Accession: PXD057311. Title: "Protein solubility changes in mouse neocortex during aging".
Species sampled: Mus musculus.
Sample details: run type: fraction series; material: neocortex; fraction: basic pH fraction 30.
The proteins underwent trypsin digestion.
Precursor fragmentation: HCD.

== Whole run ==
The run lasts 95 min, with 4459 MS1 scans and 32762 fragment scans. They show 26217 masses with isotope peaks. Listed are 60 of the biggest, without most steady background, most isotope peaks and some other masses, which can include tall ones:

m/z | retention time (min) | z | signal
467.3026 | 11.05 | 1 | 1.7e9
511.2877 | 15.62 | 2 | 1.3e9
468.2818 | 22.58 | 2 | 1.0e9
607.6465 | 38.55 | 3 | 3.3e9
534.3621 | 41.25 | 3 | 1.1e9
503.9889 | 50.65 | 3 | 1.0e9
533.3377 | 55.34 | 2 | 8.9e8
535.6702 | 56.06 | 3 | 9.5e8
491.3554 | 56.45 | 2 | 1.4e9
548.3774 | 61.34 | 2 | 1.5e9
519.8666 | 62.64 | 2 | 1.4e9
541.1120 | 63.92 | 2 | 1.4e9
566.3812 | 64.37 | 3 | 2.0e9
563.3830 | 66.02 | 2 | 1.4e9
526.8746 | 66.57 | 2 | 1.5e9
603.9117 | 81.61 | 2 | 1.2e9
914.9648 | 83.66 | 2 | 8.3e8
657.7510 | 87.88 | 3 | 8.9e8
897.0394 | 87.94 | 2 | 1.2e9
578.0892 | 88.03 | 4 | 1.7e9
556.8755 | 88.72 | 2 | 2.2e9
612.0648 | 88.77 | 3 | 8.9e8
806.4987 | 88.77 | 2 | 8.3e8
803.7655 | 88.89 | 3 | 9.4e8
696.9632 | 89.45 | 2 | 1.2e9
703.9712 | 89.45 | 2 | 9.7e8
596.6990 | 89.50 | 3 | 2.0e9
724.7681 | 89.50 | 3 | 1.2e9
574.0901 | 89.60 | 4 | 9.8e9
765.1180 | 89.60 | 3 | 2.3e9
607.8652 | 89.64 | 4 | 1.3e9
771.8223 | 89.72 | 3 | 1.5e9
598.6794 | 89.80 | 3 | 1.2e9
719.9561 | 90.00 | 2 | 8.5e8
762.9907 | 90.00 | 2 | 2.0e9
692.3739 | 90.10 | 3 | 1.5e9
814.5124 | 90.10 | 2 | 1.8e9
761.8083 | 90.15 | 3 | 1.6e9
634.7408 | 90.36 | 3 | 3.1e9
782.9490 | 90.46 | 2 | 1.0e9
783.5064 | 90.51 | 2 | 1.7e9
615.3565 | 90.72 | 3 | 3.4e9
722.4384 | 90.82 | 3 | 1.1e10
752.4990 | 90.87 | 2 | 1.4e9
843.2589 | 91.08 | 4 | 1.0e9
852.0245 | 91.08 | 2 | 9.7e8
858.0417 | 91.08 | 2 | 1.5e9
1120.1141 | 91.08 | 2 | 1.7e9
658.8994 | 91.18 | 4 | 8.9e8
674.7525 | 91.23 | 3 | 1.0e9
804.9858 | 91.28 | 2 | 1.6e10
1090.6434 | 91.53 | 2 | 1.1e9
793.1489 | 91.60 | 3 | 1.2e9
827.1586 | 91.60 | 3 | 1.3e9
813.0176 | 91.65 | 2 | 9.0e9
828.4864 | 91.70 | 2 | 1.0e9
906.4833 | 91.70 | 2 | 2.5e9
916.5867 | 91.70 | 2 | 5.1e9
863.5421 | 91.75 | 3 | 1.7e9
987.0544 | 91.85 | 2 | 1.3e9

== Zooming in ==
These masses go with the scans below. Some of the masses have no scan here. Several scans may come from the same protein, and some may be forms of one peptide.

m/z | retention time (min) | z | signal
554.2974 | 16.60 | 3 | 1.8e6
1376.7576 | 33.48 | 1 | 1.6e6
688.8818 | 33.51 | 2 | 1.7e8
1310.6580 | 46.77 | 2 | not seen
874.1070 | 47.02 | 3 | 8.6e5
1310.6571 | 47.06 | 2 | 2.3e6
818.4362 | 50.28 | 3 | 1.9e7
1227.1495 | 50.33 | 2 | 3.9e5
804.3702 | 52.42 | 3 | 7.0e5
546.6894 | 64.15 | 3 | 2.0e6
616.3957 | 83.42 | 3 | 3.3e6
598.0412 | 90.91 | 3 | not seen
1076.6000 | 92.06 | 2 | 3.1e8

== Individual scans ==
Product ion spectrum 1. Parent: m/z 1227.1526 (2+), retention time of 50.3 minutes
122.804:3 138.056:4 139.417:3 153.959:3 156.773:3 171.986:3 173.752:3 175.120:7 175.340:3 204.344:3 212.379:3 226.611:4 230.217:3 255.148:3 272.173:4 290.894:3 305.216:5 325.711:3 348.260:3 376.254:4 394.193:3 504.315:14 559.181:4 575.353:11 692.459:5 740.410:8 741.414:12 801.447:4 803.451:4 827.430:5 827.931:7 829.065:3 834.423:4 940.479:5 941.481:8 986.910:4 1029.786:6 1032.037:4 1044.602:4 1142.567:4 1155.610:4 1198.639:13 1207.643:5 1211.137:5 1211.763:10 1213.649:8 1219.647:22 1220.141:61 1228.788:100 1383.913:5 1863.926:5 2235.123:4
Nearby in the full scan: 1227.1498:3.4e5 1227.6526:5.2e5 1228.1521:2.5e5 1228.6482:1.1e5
Candidate: [+304.2071]-AQAPELQQEEERPGAVGSPR (90%)
Source protein: IQ motif and SEC7 domain-containing protein 3 (Iqsec3, Q3TES0)
Interpreted peaks:
ion	m/z
b2	504.315
b3	575.353
y8	740.410
y1	175.120
tag ion	305.216
b5	801.447
y2	272.173
b1	376.254
a1	348.260
y2-NH3	255.148

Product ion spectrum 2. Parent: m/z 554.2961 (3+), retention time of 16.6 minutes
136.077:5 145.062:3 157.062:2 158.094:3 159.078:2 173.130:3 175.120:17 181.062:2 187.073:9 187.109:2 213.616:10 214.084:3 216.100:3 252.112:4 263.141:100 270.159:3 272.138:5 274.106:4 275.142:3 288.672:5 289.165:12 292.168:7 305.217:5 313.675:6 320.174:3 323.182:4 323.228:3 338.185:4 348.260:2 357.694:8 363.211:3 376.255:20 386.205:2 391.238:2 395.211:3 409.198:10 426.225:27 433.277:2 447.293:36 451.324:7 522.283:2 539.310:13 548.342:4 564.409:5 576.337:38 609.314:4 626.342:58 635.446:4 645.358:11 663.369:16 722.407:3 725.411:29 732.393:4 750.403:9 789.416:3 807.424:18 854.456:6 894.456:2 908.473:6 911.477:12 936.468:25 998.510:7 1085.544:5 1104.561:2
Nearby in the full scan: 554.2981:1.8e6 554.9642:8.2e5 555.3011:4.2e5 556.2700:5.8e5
Candidate: [+304.2071]-AAESSGEVSIHNR (99%)
Source protein: IQ motif and SEC7 domain-containing protein 3 (Iqsec3, Q3TES0)
Interpreted peaks:
ion	m/z
y5	626.342
b3	576.337
b2	447.293
y6	725.411
y3	426.225
b7	936.468
b1	376.255
b6	807.424
y1	175.120
b4	663.369
y4	539.310
y2	289.165
y8	911.477
b4-H2O	645.358
y3-NH3	409.198
y3 2+	213.616
internal GE	187.073
b5	750.403
y9	998.510
y7	854.456
a7	908.473
y5 2+	313.675
tag ion	305.217
y2-NH3	272.138
y10	1085.544
a3	548.342
internal SGE	274.106
b5-H2O	732.393
internal SIH	338.185
y5-NH3	609.314
internal HN	252.112
internal SG	145.062
y6 2+	363.211
y1-NH3	158.094
y4 2+	270.159
b6-H2O	789.416
internal SIH-H2O	320.174
a5	722.407
internal GE-CO	159.078
a1	348.260
y4-NH3	522.283
internal VS	187.109
y8-NH3	894.456
b9-H2O	1104.561

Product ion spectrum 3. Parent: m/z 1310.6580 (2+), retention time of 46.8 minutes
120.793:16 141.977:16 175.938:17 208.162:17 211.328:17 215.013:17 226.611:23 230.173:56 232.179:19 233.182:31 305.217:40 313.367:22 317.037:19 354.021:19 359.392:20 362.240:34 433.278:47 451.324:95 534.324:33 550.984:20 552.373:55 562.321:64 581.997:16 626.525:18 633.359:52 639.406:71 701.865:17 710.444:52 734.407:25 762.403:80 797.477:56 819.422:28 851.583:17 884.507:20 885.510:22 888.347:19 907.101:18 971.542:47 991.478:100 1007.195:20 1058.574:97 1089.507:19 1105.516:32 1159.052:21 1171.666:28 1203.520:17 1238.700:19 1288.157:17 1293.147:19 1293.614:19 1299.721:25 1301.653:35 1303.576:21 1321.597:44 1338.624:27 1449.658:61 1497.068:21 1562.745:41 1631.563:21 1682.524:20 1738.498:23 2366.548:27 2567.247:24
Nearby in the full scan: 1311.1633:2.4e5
Candidate: [+304.2071]-GAEAEGGDNSEQLSSSSASTK[+304.2071] (99%)
Source protein: IQ motif and SEC7 domain-containing protein 3 (Iqsec3, Q3TES0)
Interpreted peaks:
ion	m/z
b8	991.478
y8	1058.574
y1	451.324
b5	762.403
y3	639.406
b3	562.321
b12	1449.658
y5	797.477
y2	552.373
b4	633.359
y4	710.444
b2	433.278
y7	971.542
b11	1321.597
b13	1562.745
tag ion	305.217
parent-H2O 2+	1301.653
b1	362.240
a3	534.324
b9	1105.516
y9	1171.666
b6	819.422
a5	734.407
y10	1299.721
y6 isotope	885.510
b11-H2O	1303.576
y6	884.507

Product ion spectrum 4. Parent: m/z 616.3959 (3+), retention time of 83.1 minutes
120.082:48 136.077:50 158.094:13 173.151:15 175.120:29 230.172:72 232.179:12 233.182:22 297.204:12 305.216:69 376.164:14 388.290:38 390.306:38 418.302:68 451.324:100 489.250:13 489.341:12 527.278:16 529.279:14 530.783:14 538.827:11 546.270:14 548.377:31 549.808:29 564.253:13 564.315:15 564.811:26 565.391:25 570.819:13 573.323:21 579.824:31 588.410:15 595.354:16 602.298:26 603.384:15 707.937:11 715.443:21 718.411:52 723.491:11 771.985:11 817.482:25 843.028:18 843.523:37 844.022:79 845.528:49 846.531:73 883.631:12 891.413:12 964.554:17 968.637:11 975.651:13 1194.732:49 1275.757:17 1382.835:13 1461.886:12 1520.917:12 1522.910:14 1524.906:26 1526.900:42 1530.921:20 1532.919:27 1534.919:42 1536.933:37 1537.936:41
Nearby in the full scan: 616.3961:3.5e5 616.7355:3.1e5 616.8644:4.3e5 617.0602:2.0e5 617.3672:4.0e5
Candidate: [+304.2071]-IANDVFK[+304.2071]K[+304.2071] (99%)
Source protein: Long-chain fatty acid transport protein 4 (Slc27a4, Q91VE0)
Interpreted peaks:
ion	m/z
y1	451.324
tag ion	305.216
b1	418.302
b4	718.411
imm. F	120.082
a1	390.306
y4 2+	565.391
b5	817.482
y7 2+	715.443
b6	964.554
b3	603.384
b2	489.341
y2	883.631

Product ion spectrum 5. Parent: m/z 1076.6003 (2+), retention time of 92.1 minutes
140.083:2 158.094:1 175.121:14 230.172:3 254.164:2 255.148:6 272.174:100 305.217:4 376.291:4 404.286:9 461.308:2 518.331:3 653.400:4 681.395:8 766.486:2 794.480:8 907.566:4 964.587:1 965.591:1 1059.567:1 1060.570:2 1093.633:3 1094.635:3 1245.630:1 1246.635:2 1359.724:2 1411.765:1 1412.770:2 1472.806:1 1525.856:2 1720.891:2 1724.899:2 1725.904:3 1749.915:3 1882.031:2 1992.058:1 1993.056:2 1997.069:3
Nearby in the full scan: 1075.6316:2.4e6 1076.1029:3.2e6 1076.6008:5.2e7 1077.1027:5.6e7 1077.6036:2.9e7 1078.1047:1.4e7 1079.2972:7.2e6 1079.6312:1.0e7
Candidate: [+304.2071]-VGGYILGEFGNLIAGDPR (99%)
Source protein: AP-2 complex subunit alpha-1 (Ap2a1, P17426) (or a close relative)
Interpreted peaks:
ion	m/z
y2	272.174
y1	175.121
b1	404.286
b4	681.395
b5	794.480
y2-NH3	255.148
a1	376.291
b6	907.566
tag ion	305.217
a4	653.400
b3	518.331
b8 isotope	1094.635
b8	1093.633
y2-H2O	254.164
b2	461.308
a5	766.486
y1-NH3	158.094
y12	1245.630
b11	1411.765
b7	964.587
y10	1059.567

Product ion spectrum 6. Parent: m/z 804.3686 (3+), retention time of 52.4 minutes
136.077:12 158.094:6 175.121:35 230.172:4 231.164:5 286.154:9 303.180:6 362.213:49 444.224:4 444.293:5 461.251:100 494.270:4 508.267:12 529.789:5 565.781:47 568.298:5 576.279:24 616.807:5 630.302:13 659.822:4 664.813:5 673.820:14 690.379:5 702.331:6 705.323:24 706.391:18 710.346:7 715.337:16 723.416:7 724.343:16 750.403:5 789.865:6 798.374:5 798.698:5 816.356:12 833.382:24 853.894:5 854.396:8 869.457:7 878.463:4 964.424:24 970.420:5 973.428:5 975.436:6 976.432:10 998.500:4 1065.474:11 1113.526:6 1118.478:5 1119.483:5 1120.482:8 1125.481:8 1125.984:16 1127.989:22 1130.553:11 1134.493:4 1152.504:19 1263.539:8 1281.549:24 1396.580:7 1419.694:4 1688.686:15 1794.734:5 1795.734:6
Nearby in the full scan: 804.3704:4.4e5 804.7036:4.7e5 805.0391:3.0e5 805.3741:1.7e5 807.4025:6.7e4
Candidate: [+304.2071]-RFDYEDESTMQEDGTQR (99%)
Source protein: Isoform 2 of Nectin-3 (Nectin3, Q9JLB9-2) (or a close relative)
Interpreted peaks:
ion	m/z
y4	461.251
b3 2+	362.213
b6 2+	565.781
y1	175.121
y11	1281.549
y8	964.424
y5	576.279
y7	833.382
y6	705.323
y10	1152.504
b3-NH3	706.391
b9 2+	724.343
b9-H2O 2+	715.337
y14	1688.686
b8 2+	673.820
b7 2+	630.302
imm. Y	136.077
b5 2+	508.267
y7-NH3	816.356
b6	1130.553
y9	1065.474
y2-NH3	286.154
y11-H2O	1263.539
b11 2+ isotope	854.396
b3	723.416
y12	1396.580
b4-NH3	869.457
y1-NH3	158.094
y2	303.180
b10 2+	789.865
b6-NH3	1113.526
parent-NH3 3+	798.698
b1 2+	231.164
b11 2+	853.894
parent-H2O 3+	798.374
b8-H2O 2+	664.813
y4-NH3	444.224
y10-H2O	1134.493
b5-NH3	998.500

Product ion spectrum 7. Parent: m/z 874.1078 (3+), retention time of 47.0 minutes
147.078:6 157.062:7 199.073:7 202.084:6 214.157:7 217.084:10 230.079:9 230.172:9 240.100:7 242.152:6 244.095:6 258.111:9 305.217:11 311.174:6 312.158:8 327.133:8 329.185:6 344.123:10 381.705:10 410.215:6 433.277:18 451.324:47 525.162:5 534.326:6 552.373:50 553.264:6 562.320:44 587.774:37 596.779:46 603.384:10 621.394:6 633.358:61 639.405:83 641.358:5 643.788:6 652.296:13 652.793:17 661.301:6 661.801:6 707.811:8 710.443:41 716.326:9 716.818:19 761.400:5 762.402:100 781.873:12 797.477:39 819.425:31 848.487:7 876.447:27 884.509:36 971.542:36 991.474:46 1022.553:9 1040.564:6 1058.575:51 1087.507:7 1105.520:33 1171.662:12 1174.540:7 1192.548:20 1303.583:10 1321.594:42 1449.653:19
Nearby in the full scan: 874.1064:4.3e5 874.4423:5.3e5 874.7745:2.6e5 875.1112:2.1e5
Same neutral mass as scan 3, at another charge and at about the same time. Shared peaks include scan 3's y2, y3, y4, y5, y6, y7, y8 and y9.
Candidate: [+304.2071]-GAEAEGGDNSEQLSSSSASTK[+304.2071] (99%)
Source protein: IQ motif and SEC7 domain-containing protein 3 (Iqsec3, Q3TES0)
Interpreted peaks:
ion	m/z
b5	762.402
y3	639.405
b4	633.358
y8	1058.575
y2	552.373
y1	451.324
b8	991.474
b3	562.320
b11	1321.594
y4	710.443
y5	797.477
y7	971.542
y6	884.509
b9	1105.520
b6	819.425
b7	876.447
b10	1192.548
b12	1449.653
b2	433.277
y9	1171.662
tag ion	305.217
internal SE	217.084
b11-H2O	1303.583
internal GGDN	344.123
internal DN	230.079
internal EQ	258.111
internal EQ-H2O	240.100
b10-H2O	1174.540
internal SE-H2O	199.073
b9-H2O	1087.507
internal QL-CO	214.157
internal QL	242.152
y8-H2O	1040.564
a3	534.326
internal EGG	244.095
y3-H2O	621.394
internal QLS	329.185
internal NS	202.084
internal QLS-H2O	311.174
y10-H2O 2+	641.358

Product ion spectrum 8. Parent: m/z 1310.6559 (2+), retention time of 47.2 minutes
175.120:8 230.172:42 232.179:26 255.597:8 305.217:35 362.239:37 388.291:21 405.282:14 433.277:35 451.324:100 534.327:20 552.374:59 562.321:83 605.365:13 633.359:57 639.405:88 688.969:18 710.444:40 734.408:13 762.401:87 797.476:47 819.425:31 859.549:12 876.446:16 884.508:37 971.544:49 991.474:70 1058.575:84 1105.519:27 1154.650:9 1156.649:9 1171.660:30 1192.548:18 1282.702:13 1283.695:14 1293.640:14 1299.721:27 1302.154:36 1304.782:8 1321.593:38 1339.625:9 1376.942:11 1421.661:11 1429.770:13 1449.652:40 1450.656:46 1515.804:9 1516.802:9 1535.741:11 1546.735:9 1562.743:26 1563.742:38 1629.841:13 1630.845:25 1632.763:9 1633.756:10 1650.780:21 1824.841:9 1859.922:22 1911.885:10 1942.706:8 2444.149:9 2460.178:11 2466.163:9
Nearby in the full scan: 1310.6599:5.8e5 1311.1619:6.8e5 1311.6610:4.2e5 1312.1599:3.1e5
The same precursor as scan 3 and at about the same time. Shared peaks include scan 3's y3, y4, y5, y6, y7, y8, y9 and y10.
Candidate: [+304.2071]-GAEAEGGDNSEQLSSSSASTK[+304.2071] (99%)
Source protein: IQ motif and SEC7 domain-containing protein 3 (Iqsec3, Q3TES0)
Interpreted peaks:
ion	m/z
y1	451.324
y3	639.405
b5	762.401
y8	1058.575
b3	562.321
b8	991.474
y2	552.374
b4	633.359
y7	971.544
y5	797.476
b12 isotope	1450.656
b12	1449.652
y4	710.444
b13 isotope	1563.742
b11	1321.593
y6	884.508
b1	362.239
parent-NH3 2+	1302.154
b2	433.277
tag ion	305.217
b6	819.425
y9	1171.660
b9	1105.519
y10	1299.721
b13	1562.743
y13 isotope	1630.845
a3	534.327
b10	1192.548
b7	876.446
a2	405.282
y10-NH3 isotope	1283.695
y13	1629.841
a5	734.408
a4	605.365
y10-NH3	1282.702
a12	1421.661
y12 isotope	1516.802
y12	1515.804

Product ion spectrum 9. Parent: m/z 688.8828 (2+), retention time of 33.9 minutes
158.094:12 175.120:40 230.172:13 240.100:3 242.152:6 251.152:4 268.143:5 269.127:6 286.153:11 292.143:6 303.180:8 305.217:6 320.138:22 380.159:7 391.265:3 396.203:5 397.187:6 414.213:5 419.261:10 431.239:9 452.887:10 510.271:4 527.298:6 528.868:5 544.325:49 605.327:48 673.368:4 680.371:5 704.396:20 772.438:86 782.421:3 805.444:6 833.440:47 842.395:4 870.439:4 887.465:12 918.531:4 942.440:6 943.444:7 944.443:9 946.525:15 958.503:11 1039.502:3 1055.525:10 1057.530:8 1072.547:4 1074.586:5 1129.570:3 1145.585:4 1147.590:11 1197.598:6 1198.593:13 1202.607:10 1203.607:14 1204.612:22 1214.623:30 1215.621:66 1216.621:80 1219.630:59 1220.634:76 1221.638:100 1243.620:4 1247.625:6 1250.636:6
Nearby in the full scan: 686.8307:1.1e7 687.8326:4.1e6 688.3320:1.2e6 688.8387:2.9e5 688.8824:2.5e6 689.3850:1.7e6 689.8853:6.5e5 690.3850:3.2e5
Candidate: [+304.2071]-NADVELQQR (99%)
Source protein: AP-2 complex subunit alpha-1 (Ap2a1, P17426) (or a close relative)
Interpreted peaks:
ion	m/z
y6	772.438
y4	544.325
b3	605.327
b5	833.440
y1	175.120
b4	704.396
b6	946.525
y7	887.465
y1-NH3	158.094
y8	958.503
y2-NH3	286.153
b1	419.261
y3	431.239
y2	303.180
tag ion	305.217
a5	805.444
y4-NH3	527.298
y3-NH3	414.213
b7	1074.586
parent-NH3 2+	680.371
a6	918.531
y5	673.368
y7-NH3	870.439
a1	391.265

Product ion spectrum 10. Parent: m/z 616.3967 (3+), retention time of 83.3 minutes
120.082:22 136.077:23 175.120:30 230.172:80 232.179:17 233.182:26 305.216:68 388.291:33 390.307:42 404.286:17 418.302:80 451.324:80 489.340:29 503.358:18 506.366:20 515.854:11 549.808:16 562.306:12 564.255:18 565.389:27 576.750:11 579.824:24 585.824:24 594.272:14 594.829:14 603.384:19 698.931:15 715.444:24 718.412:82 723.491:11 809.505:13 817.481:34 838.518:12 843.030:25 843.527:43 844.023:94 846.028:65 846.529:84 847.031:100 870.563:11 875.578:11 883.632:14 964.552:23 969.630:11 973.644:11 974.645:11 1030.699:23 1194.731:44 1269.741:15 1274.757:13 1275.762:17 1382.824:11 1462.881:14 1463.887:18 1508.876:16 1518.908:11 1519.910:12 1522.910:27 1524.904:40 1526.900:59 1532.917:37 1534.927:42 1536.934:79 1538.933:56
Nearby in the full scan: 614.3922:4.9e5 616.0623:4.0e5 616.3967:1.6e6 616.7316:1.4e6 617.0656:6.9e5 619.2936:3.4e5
Same precursor as scan 4 and at about the same time. Shared peaks include that scan's b3, b4, b5, b6, y1, y2, y4 2+ and y7 2+.
Candidate: [+304.2071]-IANDVFK[+304.2071]K[+304.2071] (99%)
Source protein: Long-chain fatty acid transport protein 4 (Slc27a4, Q91VE0)
Interpreted peaks:
ion	m/z
b4	718.412
y1	451.324
b1	418.302
tag ion	305.216
a1	390.307
b5	817.481
b2	489.340
y4 2+	565.389
y7 2+	715.444
y3	1030.699
b6	964.552
imm. F	120.082
b3	603.384
b7 2+	698.931
y2	883.632
y3 2+	515.854

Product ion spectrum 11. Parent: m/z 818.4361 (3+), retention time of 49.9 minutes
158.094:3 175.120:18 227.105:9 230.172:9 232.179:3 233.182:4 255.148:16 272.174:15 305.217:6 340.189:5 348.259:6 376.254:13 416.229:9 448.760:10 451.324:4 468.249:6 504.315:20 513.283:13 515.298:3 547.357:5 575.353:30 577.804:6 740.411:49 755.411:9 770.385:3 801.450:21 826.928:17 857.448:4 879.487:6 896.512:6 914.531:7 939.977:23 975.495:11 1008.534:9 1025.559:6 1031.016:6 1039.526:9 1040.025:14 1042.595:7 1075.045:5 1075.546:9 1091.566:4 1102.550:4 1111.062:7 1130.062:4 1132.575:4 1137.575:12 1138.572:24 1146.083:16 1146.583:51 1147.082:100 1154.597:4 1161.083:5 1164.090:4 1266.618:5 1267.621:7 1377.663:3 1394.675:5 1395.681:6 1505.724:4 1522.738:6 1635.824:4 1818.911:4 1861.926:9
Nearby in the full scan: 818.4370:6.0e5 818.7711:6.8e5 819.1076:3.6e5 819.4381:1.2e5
Same neutral mass as scan 1, in a different charge state and at about the same time. The peaks in common include that scan's b1, b2, b3, b5, y1, y2 and y8.
Candidate: [+304.2071]-AQAPELQQEEERPGAVGSPR (99%)
Source protein: IQ motif and SEC7 domain-containing protein 3 (Iqsec3, Q3TES0)
Interpreted peaks:
ion	m/z
y8	740.411
b3	575.353
y17 2+	939.977
b5	801.450
b2	504.315
y1	175.120
y15 2+	826.928
y2-NH3	255.148
y2	272.174
y19 2+ isotope	1040.025
y10 2+	513.283
b1	376.254
y11-NH3	1137.575
y18 2+	975.495
y9 2+	448.760
internal PE	227.105
y17-NH3	1861.926
y10-NH3	1008.534
y19 2+	1039.526
y4	416.229
y12-NH3 isotope	1267.621
b6	914.531
b7	1042.595
a1	348.259
y9-NH3	879.487
internal PELQ	468.249
tag ion	305.217
y9	896.512
y19-NH3 2+	1031.016
y11 2+	577.804
y13-NH3 isotope	1395.681
y14-NH3	1522.738
y10	1025.559
y13-NH3	1394.675
a3	547.357
y12-NH3	1266.618
internal PEL	340.189
b12 2+	857.448
y11	1154.597
b18 2+	1091.566
y15-NH3	1635.824
y14 2+	770.385
y1-NH3	158.094
y5	515.298

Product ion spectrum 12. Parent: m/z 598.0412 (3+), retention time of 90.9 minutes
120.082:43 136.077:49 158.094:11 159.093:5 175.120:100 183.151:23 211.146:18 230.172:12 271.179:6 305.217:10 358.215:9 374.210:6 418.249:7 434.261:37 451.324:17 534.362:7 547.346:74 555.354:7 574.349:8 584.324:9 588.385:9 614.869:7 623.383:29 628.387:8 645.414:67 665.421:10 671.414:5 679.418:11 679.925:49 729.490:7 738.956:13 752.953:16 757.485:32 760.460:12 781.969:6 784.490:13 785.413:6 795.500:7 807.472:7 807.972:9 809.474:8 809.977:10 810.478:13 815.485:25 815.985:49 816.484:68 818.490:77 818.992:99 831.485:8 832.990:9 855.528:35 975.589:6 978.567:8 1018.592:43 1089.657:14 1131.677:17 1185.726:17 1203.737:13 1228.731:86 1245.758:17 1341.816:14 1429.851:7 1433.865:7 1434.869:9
Candidate: [+304.2071]-ELPLYARPIFLR (90%)
Source protein: Long-chain fatty acid transport protein 4 (Slc27a4, Q91VE0)
Interpreted peaks:
ion	m/z
y1	175.120
y10-NH3	1228.731
b2	547.346
y5	645.414
imm. Y	136.077
y11 2+	679.925
imm. F	120.082
y8-NH3	1018.592
b1	434.261
y7-NH3	855.528
b4	757.485
y10 2+	623.383
internal LP-CO	183.151
internal LP	211.146
y10	1245.758
y9-NH3	1131.677
b10 2+	752.953
y11-NH3	1341.816
y6-NH3	784.490
y1-NH3	158.094
b9 2+	679.418
tag ion	305.217
internal PIF	358.215
b7 2+	574.349
y5-NH3	628.387
a4	729.490
y3-NH3	418.249
y10-NH3 2+	614.869
internal PLY	374.210
y2-NH3	271.179
y11-NH3 2+	671.414

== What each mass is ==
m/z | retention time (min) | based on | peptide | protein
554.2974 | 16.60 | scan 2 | [+304.2071]-AAESSGEVSIHNR | Iqsec3
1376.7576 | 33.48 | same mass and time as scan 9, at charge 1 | [+304.2071]-NADVELQQR | Ap2a1 (or a close relative)
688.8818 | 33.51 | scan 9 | [+304.2071]-NADVELQQR | Ap2a1 (or a close relative)
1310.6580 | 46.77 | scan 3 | [+304.2071]-GAEAEGGDNSEQLSSSSASTK[+304.2071] | Iqsec3
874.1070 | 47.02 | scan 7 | [+304.2071]-GAEAEGGDNSEQLSSSSASTK[+304.2071] | Iqsec3
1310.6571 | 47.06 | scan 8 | [+304.2071]-GAEAEGGDNSEQLSSSSASTK[+304.2071] | Iqsec3
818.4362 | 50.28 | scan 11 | [+304.2071]-AQAPELQQEEERPGAVGSPR | Iqsec3
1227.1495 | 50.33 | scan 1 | [+304.2071]-AQAPELQQEEERPGAVGSPR | Iqsec3
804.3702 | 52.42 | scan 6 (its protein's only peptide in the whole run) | [+304.2071]-RFDYEDESTMQEDGTQR | Nectin3 (or a close relative) (rests on one peptide)
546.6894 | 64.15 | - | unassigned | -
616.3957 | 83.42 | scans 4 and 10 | [+304.2071]-IANDVFK[+304.2071]K[+304.2071] | Slc27a4
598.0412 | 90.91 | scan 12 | [+304.2071]-ELPLYARPIFLR | Slc27a4
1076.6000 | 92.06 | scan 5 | [+304.2071]-VGGYILGEFGNLIAGDPR | Ap2a1 (or a close relative)

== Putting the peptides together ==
- Scans 1, 2, 3, 7, 8 and 11: 3 peptides of IQ motif and SEC7 domain-containing protein 3 (Iqsec3, Q3TES0). These scans cover residues 239-258, 589-609 and 1036-1048 of its 1195 residues.
- Scans 4, 10 and 12: 2 peptides of Long-chain fatty acid transport protein 4 (Slc27a4, Q91VE0). These scans cover residues 473-480 and 572-583 of its 643 residues.
- Scans 5 and 9: 2 peptides of AP-2 complex subunit alpha-1 (Ap2a1, P17426). These scans cover residues 499-516 and 571-579 of its 977 residues. Each could also come from a close relative.